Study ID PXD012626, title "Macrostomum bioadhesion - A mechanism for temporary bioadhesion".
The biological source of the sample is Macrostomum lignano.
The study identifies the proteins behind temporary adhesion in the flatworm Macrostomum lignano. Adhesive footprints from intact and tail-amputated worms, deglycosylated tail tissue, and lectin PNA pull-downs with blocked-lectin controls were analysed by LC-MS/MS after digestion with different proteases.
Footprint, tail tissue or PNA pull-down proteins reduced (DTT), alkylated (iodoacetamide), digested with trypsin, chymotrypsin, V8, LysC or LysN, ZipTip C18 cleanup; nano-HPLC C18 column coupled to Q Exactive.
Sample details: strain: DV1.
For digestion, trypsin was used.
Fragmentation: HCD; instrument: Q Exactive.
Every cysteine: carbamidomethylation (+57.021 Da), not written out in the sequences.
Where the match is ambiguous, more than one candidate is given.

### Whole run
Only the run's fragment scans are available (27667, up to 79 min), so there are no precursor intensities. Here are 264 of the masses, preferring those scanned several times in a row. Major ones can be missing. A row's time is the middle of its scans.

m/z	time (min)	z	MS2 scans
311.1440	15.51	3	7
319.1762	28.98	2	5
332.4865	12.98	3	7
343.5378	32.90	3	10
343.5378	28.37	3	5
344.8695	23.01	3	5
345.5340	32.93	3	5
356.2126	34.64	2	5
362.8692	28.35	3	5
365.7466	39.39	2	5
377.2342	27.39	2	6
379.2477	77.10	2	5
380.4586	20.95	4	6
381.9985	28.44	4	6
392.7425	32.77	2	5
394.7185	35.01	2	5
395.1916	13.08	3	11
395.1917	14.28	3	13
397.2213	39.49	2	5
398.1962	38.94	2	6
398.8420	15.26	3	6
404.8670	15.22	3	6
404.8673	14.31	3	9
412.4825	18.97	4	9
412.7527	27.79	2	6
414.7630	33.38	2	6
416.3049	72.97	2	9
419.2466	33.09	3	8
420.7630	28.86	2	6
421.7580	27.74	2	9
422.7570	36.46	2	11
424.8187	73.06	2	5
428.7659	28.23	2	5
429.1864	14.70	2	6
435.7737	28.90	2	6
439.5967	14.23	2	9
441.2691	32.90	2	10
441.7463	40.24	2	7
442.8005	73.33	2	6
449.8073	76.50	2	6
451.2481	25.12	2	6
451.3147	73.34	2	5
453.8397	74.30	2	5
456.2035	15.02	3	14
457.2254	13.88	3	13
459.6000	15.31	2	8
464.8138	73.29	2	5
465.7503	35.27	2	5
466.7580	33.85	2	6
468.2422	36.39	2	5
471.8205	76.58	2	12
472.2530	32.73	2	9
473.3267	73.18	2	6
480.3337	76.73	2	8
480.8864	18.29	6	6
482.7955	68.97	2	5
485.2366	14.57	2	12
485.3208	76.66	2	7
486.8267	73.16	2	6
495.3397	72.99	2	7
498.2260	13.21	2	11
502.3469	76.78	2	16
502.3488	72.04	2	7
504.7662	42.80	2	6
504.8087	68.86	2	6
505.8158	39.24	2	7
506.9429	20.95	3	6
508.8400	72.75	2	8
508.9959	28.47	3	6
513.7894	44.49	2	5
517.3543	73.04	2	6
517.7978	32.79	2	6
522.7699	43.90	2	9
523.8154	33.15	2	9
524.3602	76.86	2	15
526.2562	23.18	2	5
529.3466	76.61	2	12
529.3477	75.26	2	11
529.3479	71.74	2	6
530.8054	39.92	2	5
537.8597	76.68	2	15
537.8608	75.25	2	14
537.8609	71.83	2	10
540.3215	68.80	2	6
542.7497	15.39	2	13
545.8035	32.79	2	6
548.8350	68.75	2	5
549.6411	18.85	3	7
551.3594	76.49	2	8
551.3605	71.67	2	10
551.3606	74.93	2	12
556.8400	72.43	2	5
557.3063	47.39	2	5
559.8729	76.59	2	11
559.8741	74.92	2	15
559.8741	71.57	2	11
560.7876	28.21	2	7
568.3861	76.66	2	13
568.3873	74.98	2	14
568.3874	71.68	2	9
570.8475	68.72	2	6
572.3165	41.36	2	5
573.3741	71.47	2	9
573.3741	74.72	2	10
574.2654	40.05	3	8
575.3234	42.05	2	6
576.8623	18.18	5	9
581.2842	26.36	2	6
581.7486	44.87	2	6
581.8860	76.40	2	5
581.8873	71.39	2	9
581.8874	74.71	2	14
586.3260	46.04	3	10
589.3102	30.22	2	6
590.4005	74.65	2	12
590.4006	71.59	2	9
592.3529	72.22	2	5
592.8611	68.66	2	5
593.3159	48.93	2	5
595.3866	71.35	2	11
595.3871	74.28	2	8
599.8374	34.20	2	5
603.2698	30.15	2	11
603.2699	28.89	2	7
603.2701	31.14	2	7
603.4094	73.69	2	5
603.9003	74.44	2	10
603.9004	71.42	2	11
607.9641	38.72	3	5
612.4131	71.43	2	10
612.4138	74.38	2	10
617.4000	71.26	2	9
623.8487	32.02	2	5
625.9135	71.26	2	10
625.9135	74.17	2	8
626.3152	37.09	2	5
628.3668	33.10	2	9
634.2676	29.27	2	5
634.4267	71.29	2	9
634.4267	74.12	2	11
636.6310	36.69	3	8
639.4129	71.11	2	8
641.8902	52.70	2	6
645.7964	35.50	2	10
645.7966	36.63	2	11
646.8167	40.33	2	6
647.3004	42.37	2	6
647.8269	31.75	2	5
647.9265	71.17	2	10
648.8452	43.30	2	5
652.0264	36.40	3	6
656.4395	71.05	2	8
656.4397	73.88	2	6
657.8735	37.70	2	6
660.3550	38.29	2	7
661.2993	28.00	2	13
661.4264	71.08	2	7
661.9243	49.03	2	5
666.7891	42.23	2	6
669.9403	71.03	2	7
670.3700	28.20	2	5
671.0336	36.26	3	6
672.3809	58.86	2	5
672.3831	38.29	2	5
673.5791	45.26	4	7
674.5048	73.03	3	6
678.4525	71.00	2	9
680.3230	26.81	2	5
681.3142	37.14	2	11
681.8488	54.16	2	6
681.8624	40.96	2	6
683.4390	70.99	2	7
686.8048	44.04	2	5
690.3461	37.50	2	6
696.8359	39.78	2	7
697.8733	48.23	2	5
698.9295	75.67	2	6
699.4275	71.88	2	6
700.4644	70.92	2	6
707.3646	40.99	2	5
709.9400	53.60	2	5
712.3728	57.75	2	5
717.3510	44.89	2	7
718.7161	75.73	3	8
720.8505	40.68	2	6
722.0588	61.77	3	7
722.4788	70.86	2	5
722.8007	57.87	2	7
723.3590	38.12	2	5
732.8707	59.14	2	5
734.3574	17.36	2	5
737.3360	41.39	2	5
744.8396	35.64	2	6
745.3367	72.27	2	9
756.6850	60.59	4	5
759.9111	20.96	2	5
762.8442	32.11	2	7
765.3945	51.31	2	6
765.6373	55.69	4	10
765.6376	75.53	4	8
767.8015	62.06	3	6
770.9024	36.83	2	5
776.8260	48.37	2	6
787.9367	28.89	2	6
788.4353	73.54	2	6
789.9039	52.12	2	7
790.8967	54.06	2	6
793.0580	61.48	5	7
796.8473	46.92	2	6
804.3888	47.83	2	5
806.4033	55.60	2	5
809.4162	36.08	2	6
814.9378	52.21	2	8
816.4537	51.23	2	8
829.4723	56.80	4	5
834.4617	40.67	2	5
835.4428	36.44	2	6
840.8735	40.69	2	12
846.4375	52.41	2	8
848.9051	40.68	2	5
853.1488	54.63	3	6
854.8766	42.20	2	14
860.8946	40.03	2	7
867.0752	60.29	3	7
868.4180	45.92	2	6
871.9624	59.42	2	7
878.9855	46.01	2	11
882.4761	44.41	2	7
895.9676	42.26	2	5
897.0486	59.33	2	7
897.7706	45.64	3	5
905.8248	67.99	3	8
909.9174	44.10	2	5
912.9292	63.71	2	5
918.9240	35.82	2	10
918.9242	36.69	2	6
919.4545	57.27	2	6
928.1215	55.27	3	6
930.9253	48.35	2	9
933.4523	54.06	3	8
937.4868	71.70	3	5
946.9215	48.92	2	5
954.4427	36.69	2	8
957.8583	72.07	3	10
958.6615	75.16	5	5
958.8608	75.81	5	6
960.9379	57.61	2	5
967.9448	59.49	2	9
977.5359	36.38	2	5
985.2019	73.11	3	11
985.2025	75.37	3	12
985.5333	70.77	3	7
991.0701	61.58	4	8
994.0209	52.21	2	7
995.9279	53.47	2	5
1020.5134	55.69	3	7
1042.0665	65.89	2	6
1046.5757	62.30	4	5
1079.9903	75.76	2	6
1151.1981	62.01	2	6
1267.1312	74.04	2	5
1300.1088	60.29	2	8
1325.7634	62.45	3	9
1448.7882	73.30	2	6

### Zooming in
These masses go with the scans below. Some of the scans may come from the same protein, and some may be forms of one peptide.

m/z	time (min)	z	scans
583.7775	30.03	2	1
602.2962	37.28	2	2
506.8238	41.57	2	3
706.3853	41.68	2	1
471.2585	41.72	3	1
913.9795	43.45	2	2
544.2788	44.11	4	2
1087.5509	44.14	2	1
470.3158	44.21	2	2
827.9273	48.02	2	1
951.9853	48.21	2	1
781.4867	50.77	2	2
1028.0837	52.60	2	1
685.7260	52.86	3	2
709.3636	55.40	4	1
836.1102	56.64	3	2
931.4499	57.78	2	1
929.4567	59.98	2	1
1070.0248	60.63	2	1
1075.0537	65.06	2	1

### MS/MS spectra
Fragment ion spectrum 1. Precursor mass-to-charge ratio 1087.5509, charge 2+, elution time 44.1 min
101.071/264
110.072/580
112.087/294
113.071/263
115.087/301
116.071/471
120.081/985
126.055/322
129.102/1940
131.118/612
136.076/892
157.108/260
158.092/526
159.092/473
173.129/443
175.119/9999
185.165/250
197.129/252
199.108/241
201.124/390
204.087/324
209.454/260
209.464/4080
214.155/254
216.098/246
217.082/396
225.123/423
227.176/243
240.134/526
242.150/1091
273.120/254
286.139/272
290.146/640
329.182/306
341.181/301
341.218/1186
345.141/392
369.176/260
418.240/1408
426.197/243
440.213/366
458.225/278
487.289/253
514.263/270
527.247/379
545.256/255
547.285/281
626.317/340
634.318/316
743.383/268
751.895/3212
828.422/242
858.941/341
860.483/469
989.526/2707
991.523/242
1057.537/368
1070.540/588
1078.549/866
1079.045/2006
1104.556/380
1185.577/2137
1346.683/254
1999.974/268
Candidate: LQSEVDRLEDELLSEKDR
Estimated probability: 0.99
Source protein: Tropomyosin (BOX15_Mlig001499g1, A0A267FWC7)
Identified fragments: 175.119 is y1, 290.146 is y2, 418.240 is y3, 547.285 is y4, 634.318 is y5, 860.483 is y7, 989.526 is y8, 1104.556 is y9, 1346.683 is y11, 751.895 is y12++, 858.941 is y14++, 242.150 is b2, 329.182 is b3, 458.225 is b4, 828.422 is b7, 1070.540 is b9, 1185.577 is b10, 1999.974 is b17, 157.108 is y1-H2O, 158.092 is y1-NH3, 273.120 is y2-NH3, 743.383 is y12-NH3++, 225.123 is b2-NH3, 440.213 is b4-H2O, 214.155 is a2, 1078.549 is precursor-H2O++, 1079.045 is precursor-NH3++, 173.129 is int LS-CO, 201.124 is int LS, 216.098 is int QS, 217.082 is int SE, 227.176 is int LL, 345.141 is int QSE, 514.263 is int DRLE, 101.071 is immonium Q, 112.087 is immonium R-NH3

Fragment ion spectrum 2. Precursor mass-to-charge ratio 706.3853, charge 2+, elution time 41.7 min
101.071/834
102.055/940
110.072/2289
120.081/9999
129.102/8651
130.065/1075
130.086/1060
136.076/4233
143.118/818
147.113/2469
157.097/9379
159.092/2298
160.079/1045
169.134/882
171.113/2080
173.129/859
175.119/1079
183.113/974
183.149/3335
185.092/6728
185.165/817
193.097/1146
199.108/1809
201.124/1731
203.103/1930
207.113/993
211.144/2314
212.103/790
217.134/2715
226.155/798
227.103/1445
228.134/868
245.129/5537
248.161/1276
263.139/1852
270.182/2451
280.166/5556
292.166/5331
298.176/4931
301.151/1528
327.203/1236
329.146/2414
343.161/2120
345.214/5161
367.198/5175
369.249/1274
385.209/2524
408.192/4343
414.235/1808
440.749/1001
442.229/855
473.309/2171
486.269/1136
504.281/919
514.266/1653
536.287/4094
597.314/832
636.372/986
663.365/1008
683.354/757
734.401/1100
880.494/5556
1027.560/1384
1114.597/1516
Candidate: SPLSFPFYKPTK
Estimated probability: 0.99
Source protein: Vitellogenin domain-containing protein (BOX15_Mlig024341g3, A0A267GF58)
Identified fragments: 147.113 is y1, 248.161 is y2, 345.214 is y3, 473.309 is y4, 636.372 is y5, 880.494 is y7, 440.749 is y7++, 1027.560 is y8, 1114.597 is y9, 185.092 is b2, 298.176 is b3, 385.209 is b4, 129.102 is y1-H2O, 130.086 is y1-NH3, 327.203 is y3-H2O, 280.166 is b3-H2O, 367.198 is b4-H2O, 514.266 is b5-H2O, 157.097 is a2, 270.182 is a3, 171.113 is int PT-CO, 173.129 is int LS-CO, 183.113 is int LS-H2O, 183.149 is int PL-CO, 199.108 is int PT, 201.124 is int LS, 211.144 is int PL, 217.134 is int FP-CO, 226.155 is int KP, 245.129 is int FP, 292.166 is int YK, 408.192 is int PFY, 536.287 is int PFYK, 120.081 is immonium F, 136.076 is immonium Y

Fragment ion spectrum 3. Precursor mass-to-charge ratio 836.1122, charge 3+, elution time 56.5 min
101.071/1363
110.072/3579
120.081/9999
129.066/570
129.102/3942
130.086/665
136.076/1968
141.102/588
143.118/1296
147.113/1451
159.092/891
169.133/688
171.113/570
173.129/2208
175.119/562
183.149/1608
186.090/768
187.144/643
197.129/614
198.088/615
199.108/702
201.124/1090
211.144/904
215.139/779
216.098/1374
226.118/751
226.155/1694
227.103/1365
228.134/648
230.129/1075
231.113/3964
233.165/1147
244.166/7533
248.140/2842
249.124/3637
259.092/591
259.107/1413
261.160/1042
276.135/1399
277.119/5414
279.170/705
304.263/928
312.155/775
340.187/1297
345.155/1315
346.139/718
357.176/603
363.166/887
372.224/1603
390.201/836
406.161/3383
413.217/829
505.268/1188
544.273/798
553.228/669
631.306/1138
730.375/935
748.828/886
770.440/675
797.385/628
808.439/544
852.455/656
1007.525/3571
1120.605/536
Candidate: QFSINTLSGPVDHLQVLLGDGAPK
Estimated probability: 0.90
Source protein: a variant or close relative of RRM domain-containing protein (BOX15_Mlig016750g3, A0A267E087)
Identified fragments: 147.113 is y1, 244.166 is y2, 372.224 is y4, 544.273 is y6, 770.440 is y8, 808.439 is y16++, 276.135 is b2, 363.166 is b3, 129.102 is y1-H2O, 130.086 is y1-NH3, 226.155 is y2-H2O, 1007.525 is y20-NH3++, 259.107 is b2-NH3, 345.155 is b3-H2O, 346.139 is b3-NH3, 101.071 is a1, 248.140 is a2, 129.066 is int GA, 143.118 is int LG-CO, 169.133 is int PV-CO, 171.113 is int LG, 173.129 is int SI-CO, 187.144 is int TL-CO, 197.129 is int PV, 198.088 is int NT-H2O, 201.124 is int SI, 215.139 is int TL, 216.098 is int NT, 226.118 is int GAP, 228.134 is int IN, 312.155 is int PVD, 110.072 is immonium H, 120.081 is immonium F

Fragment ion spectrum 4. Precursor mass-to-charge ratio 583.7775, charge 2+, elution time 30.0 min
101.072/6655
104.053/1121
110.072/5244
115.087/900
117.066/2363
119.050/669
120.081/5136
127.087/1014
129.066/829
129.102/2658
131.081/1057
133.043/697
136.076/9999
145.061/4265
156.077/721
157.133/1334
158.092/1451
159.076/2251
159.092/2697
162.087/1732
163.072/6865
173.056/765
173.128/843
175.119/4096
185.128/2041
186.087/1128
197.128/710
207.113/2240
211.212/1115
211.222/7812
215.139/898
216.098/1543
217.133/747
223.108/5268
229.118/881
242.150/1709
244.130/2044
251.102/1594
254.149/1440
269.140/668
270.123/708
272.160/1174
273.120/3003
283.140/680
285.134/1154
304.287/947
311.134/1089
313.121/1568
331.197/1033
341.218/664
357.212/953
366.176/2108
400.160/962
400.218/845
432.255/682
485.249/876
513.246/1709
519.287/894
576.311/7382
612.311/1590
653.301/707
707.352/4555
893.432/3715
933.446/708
Candidate: SGQWMGSGSLR picked at isotope +1
Estimated probability: 0.90
Identified fragments: 175.119 is y1, 432.255 is y4, 519.287 is y5, 576.311 is y6, 707.352 is y7, 893.432 is y8, 145.061 is b2, 273.120 is b3, 158.092 is y1-NH3, 117.066 is a2, 101.072 is immonium Q, 104.053 is immonium M, 159.092 is immonium W

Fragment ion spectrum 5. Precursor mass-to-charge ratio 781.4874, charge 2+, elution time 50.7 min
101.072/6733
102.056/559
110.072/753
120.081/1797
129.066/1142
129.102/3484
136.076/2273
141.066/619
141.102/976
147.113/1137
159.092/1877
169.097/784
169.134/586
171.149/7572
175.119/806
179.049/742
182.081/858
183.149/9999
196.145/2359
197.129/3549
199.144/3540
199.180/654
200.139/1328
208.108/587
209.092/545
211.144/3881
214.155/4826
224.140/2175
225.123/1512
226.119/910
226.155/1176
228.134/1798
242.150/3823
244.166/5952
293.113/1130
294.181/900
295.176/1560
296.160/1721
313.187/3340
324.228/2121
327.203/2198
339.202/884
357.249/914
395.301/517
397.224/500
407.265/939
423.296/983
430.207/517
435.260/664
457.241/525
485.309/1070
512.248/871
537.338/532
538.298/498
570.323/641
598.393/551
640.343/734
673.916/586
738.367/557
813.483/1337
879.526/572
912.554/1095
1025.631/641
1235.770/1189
Candidate: VVQPILVNTLGALPK
Estimated probability: 0.99
Source protein: Vitellogenin domain-containing protein (BOX15_Mlig024341g3, A0A267GF58)
Identified fragments: 147.113 is y1, 244.166 is y2, 357.249 is y3, 485.309 is y5, 598.393 is y6, 813.483 is y8, 912.554 is y9, 1025.631 is y10, 1235.770 is y12, 199.144 is b2, 327.203 is b3, 537.338 is b5, 129.102 is y1-H2O, 226.155 is y2-H2O, 171.149 is a2, 242.150 is int LGA, 324.228 is int PIL, 339.202 is int QPI, 423.296 is int PILV, 101.072 is immonium Q

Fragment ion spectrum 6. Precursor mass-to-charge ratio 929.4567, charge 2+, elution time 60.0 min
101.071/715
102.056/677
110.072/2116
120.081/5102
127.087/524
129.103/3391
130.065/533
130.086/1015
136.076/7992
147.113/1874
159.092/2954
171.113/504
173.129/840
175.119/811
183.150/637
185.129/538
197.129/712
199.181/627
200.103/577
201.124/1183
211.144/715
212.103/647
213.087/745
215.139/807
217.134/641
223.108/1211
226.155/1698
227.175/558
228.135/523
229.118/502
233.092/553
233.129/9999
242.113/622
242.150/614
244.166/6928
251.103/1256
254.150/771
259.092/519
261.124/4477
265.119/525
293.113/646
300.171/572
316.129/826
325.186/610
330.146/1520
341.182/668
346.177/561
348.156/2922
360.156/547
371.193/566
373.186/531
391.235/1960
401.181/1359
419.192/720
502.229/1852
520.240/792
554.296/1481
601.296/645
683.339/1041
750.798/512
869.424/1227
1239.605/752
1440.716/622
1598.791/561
Candidate: PYSATVEQLWEYFPK
Estimated probability: 0.99
Source protein: RRM domain-containing protein (BOX15_Mlig016750g3, A0A267E087)
Identified fragments: 147.113 is y1, 244.166 is y2, 391.235 is y3, 554.296 is y4, 683.339 is y5, 869.424 is y6, 1239.605 is y9, 261.124 is b2, 348.156 is b3, 419.192 is b4, 520.240 is b5, 129.103 is y1-H2O, 130.086 is y1-NH3, 226.155 is y2-H2O, 330.146 is b3-H2O, 401.181 is b4-H2O, 502.229 is b5-H2O, 601.296 is b6-H2O, 233.129 is a2, 173.129 is int TV-CO, 201.124 is int TV, 223.108 is int YS-CO, 229.118 is int VE, 233.092 is int YS-H2O, 242.150 is int QL, 251.103 is int YS, 265.119 is int EY-CO, 293.113 is int EY, 300.171 is int LW, 316.129 is int WE, 371.193 is int EQL, 101.071 is immonium Q, 102.056 is immonium E, 120.081 is immonium F, 136.076 is immonium Y, 159.092 is immonium W

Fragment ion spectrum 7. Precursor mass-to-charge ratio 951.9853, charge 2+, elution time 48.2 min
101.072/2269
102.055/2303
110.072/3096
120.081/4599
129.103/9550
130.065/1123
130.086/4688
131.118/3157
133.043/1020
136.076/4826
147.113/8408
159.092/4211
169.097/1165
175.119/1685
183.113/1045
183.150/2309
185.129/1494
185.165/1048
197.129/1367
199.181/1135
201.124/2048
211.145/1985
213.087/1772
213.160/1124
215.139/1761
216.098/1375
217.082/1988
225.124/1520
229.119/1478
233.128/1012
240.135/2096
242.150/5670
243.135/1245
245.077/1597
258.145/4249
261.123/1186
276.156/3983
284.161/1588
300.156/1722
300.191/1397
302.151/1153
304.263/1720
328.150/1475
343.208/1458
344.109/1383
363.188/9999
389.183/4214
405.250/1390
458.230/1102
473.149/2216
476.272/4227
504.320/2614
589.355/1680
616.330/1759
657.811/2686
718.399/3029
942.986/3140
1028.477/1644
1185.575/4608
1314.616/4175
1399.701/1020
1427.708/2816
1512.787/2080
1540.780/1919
Compared with scan 1, the neutral mass is about 271.13 Da lighter. The peaks in common include scan 1's b2 and b10. Moved by the same mass: scan 1's y3 to 147.113 (y1 here), y4 to 276.156 (y2 here), y5 to 363.188 (y3 here), y7 to 589.355 (y5 here), y8 to 718.399 (y6 here).
Candidate: LQSEVDRLEDELLSEK
Estimated probability: 0.99
Source protein: Tropomyosin (BOX15_Mlig001499g1, A0A267FWC7)
Identified fragments: 147.113 is y1, 276.156 is y2, 363.188 is y3, 476.272 is y4, 589.355 is y5, 718.399 is y6, 616.330 is y10++, 242.150 is b2, 1185.575 is b10, 1314.616 is b11, 657.811 is b11++, 1427.708 is b12, 1540.780 is b13, 129.103 is y1-H2O, 130.086 is y1-NH3, 258.145 is y2-H2O, 225.124 is b2-NH3, 1399.701 is a12, 1512.787 is a13, 942.986 is precursor-H2O++, 183.113 is int LS-H2O, 201.124 is int LS, 215.139 is int LE-CO, 216.098 is int QS, 217.082 is int SE, 229.119 is int EV, 243.135 is int LE, 245.077 is int ED, 101.072 is immonium Q, 102.055 is immonium E

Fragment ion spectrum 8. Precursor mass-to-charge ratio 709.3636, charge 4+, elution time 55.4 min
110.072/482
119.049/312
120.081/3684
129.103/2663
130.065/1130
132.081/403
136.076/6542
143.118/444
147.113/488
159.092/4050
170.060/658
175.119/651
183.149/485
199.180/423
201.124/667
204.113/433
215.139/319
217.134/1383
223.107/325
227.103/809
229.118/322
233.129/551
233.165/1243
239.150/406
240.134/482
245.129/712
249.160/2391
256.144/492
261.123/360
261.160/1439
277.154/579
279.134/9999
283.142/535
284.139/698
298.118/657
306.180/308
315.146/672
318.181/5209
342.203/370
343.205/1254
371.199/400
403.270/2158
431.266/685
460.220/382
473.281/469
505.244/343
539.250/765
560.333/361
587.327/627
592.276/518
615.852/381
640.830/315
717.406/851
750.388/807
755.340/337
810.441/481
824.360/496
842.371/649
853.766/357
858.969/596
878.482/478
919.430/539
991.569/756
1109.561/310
Candidate: YLPPFYSYSPWWQKLKYNLNAR
Estimated probability: 0.99
Source protein: Vitellogenin domain-containing protein (BOX15_Mlig024341g3, A0A267GF58)
Identified fragments: 175.119 is y1, 473.281 is y4, 587.327 is y5, 750.388 is y6, 878.482 is y7, 991.569 is y8, 560.333 is y9++, 717.406 is y11++, 810.441 is y12++, 858.969 is y13++, 277.154 is b2, 615.852 is y10-NH3++, 249.160 is a2, 505.244 is int PPFY, 592.276 is int PPFYS, 755.340 is int PPFYSY, 120.081 is immonium F, 136.076 is immonium Y, 159.092 is immonium W

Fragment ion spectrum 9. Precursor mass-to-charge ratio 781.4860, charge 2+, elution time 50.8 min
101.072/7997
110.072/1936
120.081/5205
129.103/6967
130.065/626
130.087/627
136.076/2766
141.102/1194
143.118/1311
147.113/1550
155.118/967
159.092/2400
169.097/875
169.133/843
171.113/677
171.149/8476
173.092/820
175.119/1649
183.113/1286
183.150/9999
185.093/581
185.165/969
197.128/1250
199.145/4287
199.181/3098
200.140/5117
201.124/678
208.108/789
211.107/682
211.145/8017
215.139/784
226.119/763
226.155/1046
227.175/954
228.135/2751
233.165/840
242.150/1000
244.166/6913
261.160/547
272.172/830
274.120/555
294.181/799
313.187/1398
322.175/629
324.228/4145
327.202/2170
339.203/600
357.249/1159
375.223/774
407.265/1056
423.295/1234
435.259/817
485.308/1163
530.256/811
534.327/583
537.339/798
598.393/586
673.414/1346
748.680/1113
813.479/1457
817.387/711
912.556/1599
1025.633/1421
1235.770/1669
Same precursor as scan 5 and at about the same time. Recurring here: that scan's y2, y3, y5, y6, y8, y9, y10 and y12.
Candidate: VVQPILVNTLGALPK
Estimated probability: 0.99
Source protein: Vitellogenin domain-containing protein (BOX15_Mlig024341g3, A0A267GF58)
Identified fragments: 147.113 is y1, 244.166 is y2, 357.249 is y3, 485.308 is y5, 598.393 is y6, 813.479 is y8, 912.556 is y9, 1025.633 is y10, 1235.770 is y12, 199.145 is b2, 327.202 is b3, 537.339 is b5, 129.103 is y1-H2O, 130.087 is y1-NH3, 226.155 is y2-H2O, 673.414 is y13-H2O++, 171.149 is a2, 242.150 is int LGA, 324.228 is int PIL, 339.203 is int QPI, 423.295 is int PILV, 101.072 is immonium Q

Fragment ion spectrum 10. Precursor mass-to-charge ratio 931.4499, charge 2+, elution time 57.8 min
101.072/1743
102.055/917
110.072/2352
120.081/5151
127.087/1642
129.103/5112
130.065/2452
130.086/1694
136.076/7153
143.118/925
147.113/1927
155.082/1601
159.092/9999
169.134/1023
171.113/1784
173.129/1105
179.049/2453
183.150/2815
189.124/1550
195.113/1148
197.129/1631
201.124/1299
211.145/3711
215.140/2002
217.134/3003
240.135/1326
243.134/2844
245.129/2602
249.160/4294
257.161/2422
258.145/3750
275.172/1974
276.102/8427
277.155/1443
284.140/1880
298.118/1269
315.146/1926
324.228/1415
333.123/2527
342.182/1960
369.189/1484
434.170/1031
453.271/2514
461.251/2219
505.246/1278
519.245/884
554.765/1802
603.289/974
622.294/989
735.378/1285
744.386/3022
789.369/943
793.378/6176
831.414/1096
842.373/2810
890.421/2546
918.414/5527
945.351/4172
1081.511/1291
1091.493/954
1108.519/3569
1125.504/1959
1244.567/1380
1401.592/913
Candidate: YLPPFYSYSPWWQK
Estimated probability: 0.99
Source protein: Vitellogenin domain-containing protein (BOX15_Mlig024341g3, A0A267GF58)
Identified fragments: 147.113 is y1, 275.172 is y2, 461.251 is y3, 744.386 is y5, 831.414 is y6, 1081.511 is y8, 1244.567 is y9, 793.378 is y12++, 277.155 is b2, 129.103 is y1-H2O, 130.086 is y1-NH3, 257.161 is y2-H2O, 258.145 is y2-NH3, 249.160 is a2, 342.182 is int PPF, 505.246 is int PPFY, 101.072 is immonium Q, 120.081 is immonium F, 136.076 is immonium Y, 159.092 is immonium W

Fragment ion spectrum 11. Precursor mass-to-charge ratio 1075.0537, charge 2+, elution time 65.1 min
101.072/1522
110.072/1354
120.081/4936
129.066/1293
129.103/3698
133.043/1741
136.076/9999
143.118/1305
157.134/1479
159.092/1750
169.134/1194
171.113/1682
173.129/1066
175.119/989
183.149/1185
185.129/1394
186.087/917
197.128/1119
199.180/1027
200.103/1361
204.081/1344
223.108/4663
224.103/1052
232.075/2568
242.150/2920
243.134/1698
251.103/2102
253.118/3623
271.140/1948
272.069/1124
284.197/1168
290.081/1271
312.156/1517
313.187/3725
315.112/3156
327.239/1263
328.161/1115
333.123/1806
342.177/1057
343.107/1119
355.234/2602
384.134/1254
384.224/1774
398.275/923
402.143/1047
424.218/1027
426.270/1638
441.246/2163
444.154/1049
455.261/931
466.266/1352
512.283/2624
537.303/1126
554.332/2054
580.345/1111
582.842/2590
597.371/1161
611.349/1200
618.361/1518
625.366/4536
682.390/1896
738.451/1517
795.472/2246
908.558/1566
Candidate: IGIAAQALGIGQAALECATSYA
Estimated probability: 0.90
Source protein: Short-chain specific acyl-CoA dehydrogenase, mitochondrial (BOX15_Mlig005140g1, A0A267ENL6)
Identified fragments: 253.118 is y2, 171.113 is b2, 284.197 is b3, 355.234 is b4, 426.270 is b5, 554.332 is b6, 625.366 is b7, 738.451 is b8, 795.472 is b9, 908.558 is b10, 537.303 is b6-NH3, 143.118 is a2, 327.239 is a4, 398.275 is a5, 597.371 is a7, 242.150 is int GIA, 271.140 is int AAQ, 313.187 is int QAL, 315.112 is int CAT-H2O, 328.161 is int GQAA, 333.123 is int CAT, 342.177 is int AAQA, 384.224 is int IAAQ, 101.072 is immonium Q, 133.043 is immonium C(cam), 136.076 is immonium Y

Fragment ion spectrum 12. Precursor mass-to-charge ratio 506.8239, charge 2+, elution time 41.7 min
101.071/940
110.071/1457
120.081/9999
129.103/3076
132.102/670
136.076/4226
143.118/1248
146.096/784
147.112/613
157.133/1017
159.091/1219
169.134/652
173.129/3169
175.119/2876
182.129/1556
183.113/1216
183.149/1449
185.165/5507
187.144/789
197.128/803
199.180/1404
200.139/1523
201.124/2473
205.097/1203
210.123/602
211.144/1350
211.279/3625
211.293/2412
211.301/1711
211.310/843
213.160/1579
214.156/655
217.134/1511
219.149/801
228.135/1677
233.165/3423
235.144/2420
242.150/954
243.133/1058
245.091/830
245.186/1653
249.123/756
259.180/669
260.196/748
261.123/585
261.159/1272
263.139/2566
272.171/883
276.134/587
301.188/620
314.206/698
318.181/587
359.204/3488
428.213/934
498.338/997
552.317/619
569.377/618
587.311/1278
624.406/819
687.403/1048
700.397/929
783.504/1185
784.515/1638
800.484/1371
Candidate: LVIANELLK
Estimated probability: 0.90
Source protein: Short-chain specific acyl-CoA dehydrogenase, mitochondrial (BOX15_Mlig005140g1, A0A267ENL6)
Identified fragments: 147.112 is y1, 260.196 is y2, 687.403 is y6, 800.484 is y7, 213.160 is b2, 129.103 is y1-H2O, 185.165 is a2

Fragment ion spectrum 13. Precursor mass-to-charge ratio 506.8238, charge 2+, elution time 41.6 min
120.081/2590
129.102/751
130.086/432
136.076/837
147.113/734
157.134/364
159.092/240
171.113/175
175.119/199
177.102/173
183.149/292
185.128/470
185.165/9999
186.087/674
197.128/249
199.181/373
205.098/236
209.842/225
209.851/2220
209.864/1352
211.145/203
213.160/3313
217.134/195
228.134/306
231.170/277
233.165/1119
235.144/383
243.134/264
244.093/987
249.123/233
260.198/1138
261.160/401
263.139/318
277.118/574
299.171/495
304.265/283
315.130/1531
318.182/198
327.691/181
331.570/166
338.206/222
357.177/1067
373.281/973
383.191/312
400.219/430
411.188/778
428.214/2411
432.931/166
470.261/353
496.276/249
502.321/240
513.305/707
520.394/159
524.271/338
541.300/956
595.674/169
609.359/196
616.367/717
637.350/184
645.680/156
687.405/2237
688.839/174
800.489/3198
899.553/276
The same precursor as scan 12 and at about the same time. The peaks in common include that scan's b2, y1, y2, y6 and y7.
Candidate: LVIANELLK
Estimated probability: 0.99
Source protein: Short-chain specific acyl-CoA dehydrogenase, mitochondrial (BOX15_Mlig005140g1, A0A267ENL6)
Identified fragments: 147.113 is y1, 260.198 is y2, 373.281 is y3, 502.321 is y4, 616.367 is y5, 687.405 is y6, 800.489 is y7, 899.553 is y8, 213.160 is b2, 129.102 is y1-H2O, 130.086 is y1-NH3, 185.165 is a2, 157.134 is int IA-CO, 185.128 is int IA, 186.087 is int AN, 243.134 is int EL, 244.093 is int NE, 299.171 is int IAN, 315.130 is int ANE, 357.177 is int NEL, 428.214 is int IANE, 470.261 is int NELL

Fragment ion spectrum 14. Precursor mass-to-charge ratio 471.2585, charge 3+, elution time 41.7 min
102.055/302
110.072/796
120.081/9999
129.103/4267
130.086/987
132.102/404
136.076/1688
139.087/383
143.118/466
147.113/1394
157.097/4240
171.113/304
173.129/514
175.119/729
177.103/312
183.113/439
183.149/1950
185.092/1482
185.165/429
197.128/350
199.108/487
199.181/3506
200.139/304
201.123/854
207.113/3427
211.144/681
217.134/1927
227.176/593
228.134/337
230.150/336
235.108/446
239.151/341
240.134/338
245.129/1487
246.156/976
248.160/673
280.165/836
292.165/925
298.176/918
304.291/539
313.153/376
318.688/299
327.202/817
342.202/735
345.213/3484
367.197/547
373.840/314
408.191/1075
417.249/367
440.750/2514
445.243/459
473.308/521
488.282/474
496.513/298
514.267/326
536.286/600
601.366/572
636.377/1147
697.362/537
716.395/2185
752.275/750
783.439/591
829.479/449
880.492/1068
Same neutral mass as scan 2, at another charge and at about the same time. Recurring here: that scan's b3, y1, y2, y3, y4, y5, y7 and y7++.
Candidate: SPLSFPFYKPTK
Estimated probability: 0.99
Source protein: Vitellogenin domain-containing protein (BOX15_Mlig024341g3, A0A267GF58)
Identified fragments: 147.113 is y1, 248.160 is y2, 345.213 is y3, 473.308 is y4, 636.377 is y5, 318.688 is y5++, 783.439 is y6, 880.492 is y7, 440.750 is y7++, 185.092 is b2, 298.176 is b3, 129.103 is y1-H2O, 130.086 is y1-NH3, 230.150 is y2-H2O, 327.202 is y3-H2O, 280.165 is b3-H2O, 367.197 is b4-H2O, 514.267 is b5-H2O, 157.097 is a2, 171.113 is int PT-CO, 173.129 is int LS-CO, 183.113 is int LS-H2O, 183.149 is int PL-CO, 199.108 is int PT, 201.123 is int LS, 207.113 is int SF-CO, 211.144 is int PL, 217.134 is int FP-CO, 235.108 is int SF, 245.129 is int FP, 292.165 is int YK, 408.191 is int PFY, 445.243 is int PLSF, 536.286 is int PFYK, 120.081 is immonium F, 136.076 is immonium Y
Likely also present: IIDLLEAR, charge 2, m/z 471.78; its peaks: 175.119 is y1, 227.176 is b2, 246.156 is y2, 342.202 is b3, 488.282 is y4, 601.366 is y5, 716.395 is y6, 829.479 is y7

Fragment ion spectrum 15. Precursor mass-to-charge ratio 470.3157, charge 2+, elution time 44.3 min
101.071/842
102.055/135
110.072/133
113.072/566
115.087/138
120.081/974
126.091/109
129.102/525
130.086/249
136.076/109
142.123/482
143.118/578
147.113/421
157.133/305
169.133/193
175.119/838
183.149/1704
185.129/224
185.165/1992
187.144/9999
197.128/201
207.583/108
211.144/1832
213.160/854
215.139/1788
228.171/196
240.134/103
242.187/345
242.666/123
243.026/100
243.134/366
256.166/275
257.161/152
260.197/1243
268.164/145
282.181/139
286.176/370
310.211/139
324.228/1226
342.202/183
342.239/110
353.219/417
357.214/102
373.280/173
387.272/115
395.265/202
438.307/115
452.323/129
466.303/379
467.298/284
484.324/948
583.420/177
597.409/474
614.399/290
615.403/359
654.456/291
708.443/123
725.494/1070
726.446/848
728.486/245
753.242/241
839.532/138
Candidate: TLAAIPLLK
Estimated probability: 0.99
Source protein: Uncharacterized protein (BOX15_Mlig022308g2, A0A267EK56)
Identified fragments: 147.113 is y1, 260.197 is y2, 373.280 is y3, 583.420 is y5, 654.456 is y6, 725.494 is y7, 215.139 is b2, 286.176 is b3, 357.214 is b4, 129.102 is y1-H2O, 130.086 is y1-NH3, 242.187 is y2-H2O, 452.323 is y4-H2O, 197.128 is b2-H2O, 268.164 is b3-H2O, 187.144 is a2, 157.133 is int LA-CO, 183.149 is int IP-CO, 185.129 is int LA, 211.144 is int IP, 256.166 is int LAA, 282.181 is int AIP, 324.228 is int IPL, 353.219 is int AAIP, 395.265 is int AIPL

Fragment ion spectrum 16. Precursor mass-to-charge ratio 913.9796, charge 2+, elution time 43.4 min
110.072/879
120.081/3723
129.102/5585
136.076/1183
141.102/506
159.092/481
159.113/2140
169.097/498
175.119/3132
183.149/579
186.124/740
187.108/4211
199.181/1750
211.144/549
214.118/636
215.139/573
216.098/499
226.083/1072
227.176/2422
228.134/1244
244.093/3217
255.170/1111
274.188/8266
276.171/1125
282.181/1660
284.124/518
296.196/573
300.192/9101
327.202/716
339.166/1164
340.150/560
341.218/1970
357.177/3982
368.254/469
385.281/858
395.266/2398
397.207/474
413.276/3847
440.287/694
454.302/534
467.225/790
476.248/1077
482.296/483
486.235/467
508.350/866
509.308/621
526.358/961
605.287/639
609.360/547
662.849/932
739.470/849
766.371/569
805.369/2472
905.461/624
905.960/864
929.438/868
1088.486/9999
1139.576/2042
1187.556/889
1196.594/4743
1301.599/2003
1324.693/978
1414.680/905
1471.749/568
Candidate: SVILLNVPADAEESDVR
Estimated probability: 0.99
Source protein: RRM domain-containing protein (BOX15_Mlig016750g3, A0A267E087)
Identified fragments: 175.119 is y1, 274.188 is y2, 476.248 is y4, 605.287 is y5, 805.369 is y7, 1088.486 is y10, 1187.556 is y11, 1301.599 is y12, 1414.680 is y13, 187.108 is b2, 300.192 is b3, 413.276 is b4, 526.358 is b5, 739.470 is b7, 169.097 is b2-H2O, 282.181 is b3-H2O, 395.266 is b4-H2O, 508.350 is b5-H2O, 159.113 is a2, 385.281 is a4, 905.461 is precursor-NH3++, 186.124 is int NV-CO, 199.181 is int IL-CO, 214.118 is int NV, 227.176 is int IL, 228.134 is int LN, 284.124 is int PAD, 327.202 is int LNV, 341.218 is int LLN, 440.287 is int LLNV, 454.302 is int ILLN, 905.960 is precursor-NH3++ M+1

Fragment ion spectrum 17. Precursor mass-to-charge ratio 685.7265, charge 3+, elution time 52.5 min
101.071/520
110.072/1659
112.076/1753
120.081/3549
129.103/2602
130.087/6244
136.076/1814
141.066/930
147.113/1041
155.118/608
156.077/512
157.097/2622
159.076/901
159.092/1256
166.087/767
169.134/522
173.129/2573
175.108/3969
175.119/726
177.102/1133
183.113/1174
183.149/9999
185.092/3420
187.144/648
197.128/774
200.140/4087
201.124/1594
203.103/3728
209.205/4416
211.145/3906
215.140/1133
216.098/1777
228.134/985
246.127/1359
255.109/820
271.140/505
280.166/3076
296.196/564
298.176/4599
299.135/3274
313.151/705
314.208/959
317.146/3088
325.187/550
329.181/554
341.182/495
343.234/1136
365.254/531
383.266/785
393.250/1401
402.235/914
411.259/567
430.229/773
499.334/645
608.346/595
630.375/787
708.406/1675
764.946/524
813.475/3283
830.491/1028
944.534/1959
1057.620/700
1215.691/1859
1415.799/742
Candidate: TTNLPISIGTINSLMRPVK
Estimated probability: 0.99
Source protein: Vitellogenin domain-containing protein (BOX15_Mlig024341g3, A0A267GF58)
Identified fragments: 147.113 is y1, 343.234 is y3, 499.334 is y4, 630.375 is y5, 830.491 is y7, 944.534 is y8, 1057.620 is y9, 1215.691 is y11, 608.346 is y11++, 1415.799 is y13, 708.406 is y13++, 764.946 is y14++, 813.475 is y15++, 203.103 is b2, 317.146 is b3, 430.229 is b4, 129.103 is y1-H2O, 130.087 is y1-NH3, 185.092 is b2-H2O, 299.135 is b3-H2O, 175.108 is a2, 402.235 is a4, 280.166 is int PIS-H2O, 296.196 is int ISI-H2O, 298.176 is int PIS, 314.208 is int ISI, 325.187 is int NLP, 329.181 is int TNL, 411.259 is int LPIS

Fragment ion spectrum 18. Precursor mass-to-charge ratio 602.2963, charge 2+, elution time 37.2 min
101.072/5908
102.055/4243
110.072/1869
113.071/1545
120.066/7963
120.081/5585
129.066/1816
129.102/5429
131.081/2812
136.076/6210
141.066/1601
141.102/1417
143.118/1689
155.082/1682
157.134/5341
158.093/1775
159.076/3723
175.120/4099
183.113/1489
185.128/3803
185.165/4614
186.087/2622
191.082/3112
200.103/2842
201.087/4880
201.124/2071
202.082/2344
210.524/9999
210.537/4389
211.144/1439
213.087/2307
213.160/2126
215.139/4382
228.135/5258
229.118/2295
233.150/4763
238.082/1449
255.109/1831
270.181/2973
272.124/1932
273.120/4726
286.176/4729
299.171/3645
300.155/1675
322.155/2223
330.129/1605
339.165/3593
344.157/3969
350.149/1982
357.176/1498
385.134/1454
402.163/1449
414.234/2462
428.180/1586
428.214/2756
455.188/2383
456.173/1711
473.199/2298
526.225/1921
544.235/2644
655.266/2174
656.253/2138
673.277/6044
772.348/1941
Candidate: unknown

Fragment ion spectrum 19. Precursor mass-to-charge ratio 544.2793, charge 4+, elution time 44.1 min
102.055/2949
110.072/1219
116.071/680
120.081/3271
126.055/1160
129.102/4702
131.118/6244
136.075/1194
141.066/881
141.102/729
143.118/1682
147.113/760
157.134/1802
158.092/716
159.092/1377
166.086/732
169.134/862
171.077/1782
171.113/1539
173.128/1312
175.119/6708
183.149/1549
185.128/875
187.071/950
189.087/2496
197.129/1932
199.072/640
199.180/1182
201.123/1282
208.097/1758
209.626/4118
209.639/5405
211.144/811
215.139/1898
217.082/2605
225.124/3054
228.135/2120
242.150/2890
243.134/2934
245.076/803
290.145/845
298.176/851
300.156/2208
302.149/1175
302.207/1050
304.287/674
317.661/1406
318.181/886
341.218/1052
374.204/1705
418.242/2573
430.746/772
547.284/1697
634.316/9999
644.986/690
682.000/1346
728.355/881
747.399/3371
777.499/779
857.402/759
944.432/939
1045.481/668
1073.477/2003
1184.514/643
Same neutral mass as scan 1, in a different charge state and at about the same time. Shared peaks include that scan's b2, y1, y2, y3, y4 and y5.
Candidate: LQSEVDRLEDELLSEKDR
Estimated probability: 0.90
Source protein: Tropomyosin (BOX15_Mlig001499g1, A0A267FWC7)
Identified fragments: 175.119 is y1, 290.145 is y2, 418.242 is y3, 209.626 is y3++, 547.284 is y4, 634.316 is y5, 317.661 is y5++, 747.399 is y6, 374.204 is y6++, 430.746 is y7++, 644.986 is y16+++, 242.150 is b2, 158.092 is y1-NH3, 225.124 is b2-NH3, 102.055 is immonium E

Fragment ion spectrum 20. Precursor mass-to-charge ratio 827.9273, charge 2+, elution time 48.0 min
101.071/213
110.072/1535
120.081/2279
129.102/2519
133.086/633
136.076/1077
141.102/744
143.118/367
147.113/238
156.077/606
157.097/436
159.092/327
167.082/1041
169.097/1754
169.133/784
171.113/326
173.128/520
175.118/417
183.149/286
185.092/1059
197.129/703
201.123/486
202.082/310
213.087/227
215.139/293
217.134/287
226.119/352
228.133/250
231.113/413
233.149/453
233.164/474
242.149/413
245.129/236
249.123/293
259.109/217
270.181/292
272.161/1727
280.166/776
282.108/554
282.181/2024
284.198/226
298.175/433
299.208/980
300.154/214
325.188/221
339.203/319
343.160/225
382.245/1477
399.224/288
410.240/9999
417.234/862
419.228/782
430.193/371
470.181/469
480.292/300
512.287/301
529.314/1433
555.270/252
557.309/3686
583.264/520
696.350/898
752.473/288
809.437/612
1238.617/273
Candidate: ATHCLLLSNLDPSIT
Estimated probability: 0.90
Source protein: RRM domain-containing protein (BOX15_Mlig016750g3, A0A267E087)
Identified fragments: 233.149 is y2, 417.234 is y4, 470.181 is b4, 583.264 is b5, 696.350 is b6, 809.437 is b7, 1238.617 is b11, 215.139 is y2-H2O, 399.224 is y4-H2O, 555.270 is a5, 110.072 is immonium H

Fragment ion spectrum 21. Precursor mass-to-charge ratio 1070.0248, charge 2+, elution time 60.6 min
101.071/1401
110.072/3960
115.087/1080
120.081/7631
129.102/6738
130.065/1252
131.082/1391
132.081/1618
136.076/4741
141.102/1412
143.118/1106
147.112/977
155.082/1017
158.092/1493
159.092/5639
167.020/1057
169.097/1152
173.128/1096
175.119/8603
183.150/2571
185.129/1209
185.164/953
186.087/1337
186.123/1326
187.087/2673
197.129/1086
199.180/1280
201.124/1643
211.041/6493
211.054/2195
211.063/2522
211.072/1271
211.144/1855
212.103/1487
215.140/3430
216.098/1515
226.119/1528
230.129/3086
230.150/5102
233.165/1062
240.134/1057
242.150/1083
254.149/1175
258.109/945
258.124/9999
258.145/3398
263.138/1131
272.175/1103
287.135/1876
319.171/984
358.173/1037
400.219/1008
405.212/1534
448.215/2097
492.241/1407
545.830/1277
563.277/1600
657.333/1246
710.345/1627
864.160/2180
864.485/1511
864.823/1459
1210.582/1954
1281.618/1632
Candidate: AWITNAAEAGACVLFATTDR picked at isotope +1
Estimated probability: 0.80
Source protein: Short-chain specific acyl-CoA dehydrogenase, mitochondrial (BOX15_Mlig005140g1, A0A267ENL6), if the peptide is right
Identified fragments: 175.119 is y1, 492.241 is y4, 563.277 is y5, 710.345 is y6, 1210.582 is y11, 1281.618 is y12, 258.124 is b2, 657.333 is b6, 158.092 is y1-NH3, 230.129 is a2, 258.109 is int EAG, 287.135 is int TNA, 358.173 is int TNAA, 400.219 is int ITNA, 120.081 is immonium F, 159.092 is immonium W

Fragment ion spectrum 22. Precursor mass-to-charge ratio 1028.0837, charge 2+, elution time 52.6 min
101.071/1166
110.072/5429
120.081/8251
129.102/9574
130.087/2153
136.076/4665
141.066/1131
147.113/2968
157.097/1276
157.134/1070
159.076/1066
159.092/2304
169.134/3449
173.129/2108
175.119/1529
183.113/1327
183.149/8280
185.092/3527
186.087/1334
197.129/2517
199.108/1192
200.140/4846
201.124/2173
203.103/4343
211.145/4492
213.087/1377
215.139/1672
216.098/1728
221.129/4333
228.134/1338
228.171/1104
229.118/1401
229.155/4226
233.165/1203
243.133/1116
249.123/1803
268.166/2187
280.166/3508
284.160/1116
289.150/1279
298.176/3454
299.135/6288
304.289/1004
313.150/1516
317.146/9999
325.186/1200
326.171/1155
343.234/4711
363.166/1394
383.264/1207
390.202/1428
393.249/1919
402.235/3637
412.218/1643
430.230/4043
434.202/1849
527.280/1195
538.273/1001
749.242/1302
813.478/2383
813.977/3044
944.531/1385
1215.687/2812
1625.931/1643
Same neutral mass as scan 17, in a different charge state and at about the same time. The peaks in common include scan 17's b2, b3, b4, y1, y3, y8, y11 and y15++.
Candidate: TTNLPISIGTINSLMRPVK
Estimated probability: 0.90
Source protein: Vitellogenin domain-containing protein (BOX15_Mlig024341g3, A0A267GF58)
Identified fragments: 147.113 is y1, 343.234 is y3, 944.531 is y8, 1215.687 is y11, 1625.931 is y15, 813.478 is y15++, 203.103 is b2, 317.146 is b3, 430.230 is b4, 527.280 is b5, 129.102 is y1-H2O, 130.087 is y1-NH3, 228.171 is y2-H2O, 229.155 is y2-NH3, 185.092 is b2-H2O, 299.135 is b3-H2O, 412.218 is b4-H2O, 289.150 is a3, 402.235 is a4, 280.166 is int PIS-H2O, 298.176 is int PIS, 325.186 is int NLP, 813.977 is y15++ M+1

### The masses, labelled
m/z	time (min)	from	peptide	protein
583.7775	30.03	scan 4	SGQWMGSGSLR picked at isotope +1	-
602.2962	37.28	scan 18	unknown	-
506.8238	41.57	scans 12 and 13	LVIANELLK	Short-chain specific acyl-CoA dehydrogenase, mitochondrial (A0A267ENL6)
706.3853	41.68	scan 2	SPLSFPFYKPTK	Vitellogenin domain-containing protein (A0A267GF58)
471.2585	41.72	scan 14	SPLSFPFYKPTK	Vitellogenin domain-containing protein (A0A267GF58)
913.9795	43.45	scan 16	SVILLNVPADAEESDVR	RRM domain-containing protein (A0A267E087)
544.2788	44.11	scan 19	LQSEVDRLEDELLSEKDR	Tropomyosin (A0A267FWC7)
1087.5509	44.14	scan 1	LQSEVDRLEDELLSEKDR	Tropomyosin (A0A267FWC7)
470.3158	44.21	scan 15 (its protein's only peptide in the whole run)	TLAAIPLLK	Uncharacterized protein (A0A267EK56) (rests on one peptide)
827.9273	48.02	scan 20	ATHCLLLSNLDPSIT	RRM domain-containing protein (A0A267E087)
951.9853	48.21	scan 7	LQSEVDRLEDELLSEK	Tropomyosin (A0A267FWC7)
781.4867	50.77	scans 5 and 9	VVQPILVNTLGALPK	Vitellogenin domain-containing protein (A0A267GF58)
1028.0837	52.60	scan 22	TTNLPISIGTINSLMRPVK	Vitellogenin domain-containing protein (A0A267GF58)
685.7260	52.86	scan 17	TTNLPISIGTINSLMRPVK	Vitellogenin domain-containing protein (A0A267GF58)
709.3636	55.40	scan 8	YLPPFYSYSPWWQKLKYNLNAR	Vitellogenin domain-containing protein (A0A267GF58)
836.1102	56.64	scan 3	QFSINTLSGPVDHLQVLLGDGAPK	a variant or close relative of RRM domain-containing protein (A0A267E087)
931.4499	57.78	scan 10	YLPPFYSYSPWWQK	Vitellogenin domain-containing protein (A0A267GF58)
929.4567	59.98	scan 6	PYSATVEQLWEYFPK	RRM domain-containing protein (A0A267E087)
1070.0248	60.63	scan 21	AWITNAAEAGACVLFATTDR picked at isotope +1 (uncertain)	Short-chain specific acyl-CoA dehydrogenase, mitochondrial (A0A267ENL6), if the peptide is right
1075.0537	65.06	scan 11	IGIAAQALGIGQAALECATSYA	Short-chain specific acyl-CoA dehydrogenase, mitochondrial (A0A267ENL6)

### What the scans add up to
- Scans 1, 7 and 19: 2 peptides of Tropomyosin (BOX15_Mlig001499g1, A0A267FWC7). These scans cover residues 249-266 of its 284 residues.
- Scans 2, 5, 8, 9, 10, 14, 17 and 22: 5 peptides of Vitellogenin domain-containing protein (BOX15_Mlig024341g3, A0A267GF58). These scans cover residues 2992-3003, 3092-3110, 3307-3321 and 3438-3459 of its 3662 residues.
- Scans 3, 6, 16 and 20: 4 peptides of RRM domain-containing protein (BOX15_Mlig016750g3, A0A267E087) or of its close relatives.
- Scans 11, 12 and 13: 2 peptides of Short-chain specific acyl-CoA dehydrogenase, mitochondrial (BOX15_Mlig005140g1, A0A267ENL6). These scans cover residues 280-301 and 407-415 of its 418 residues. Scan 21 may belong here too.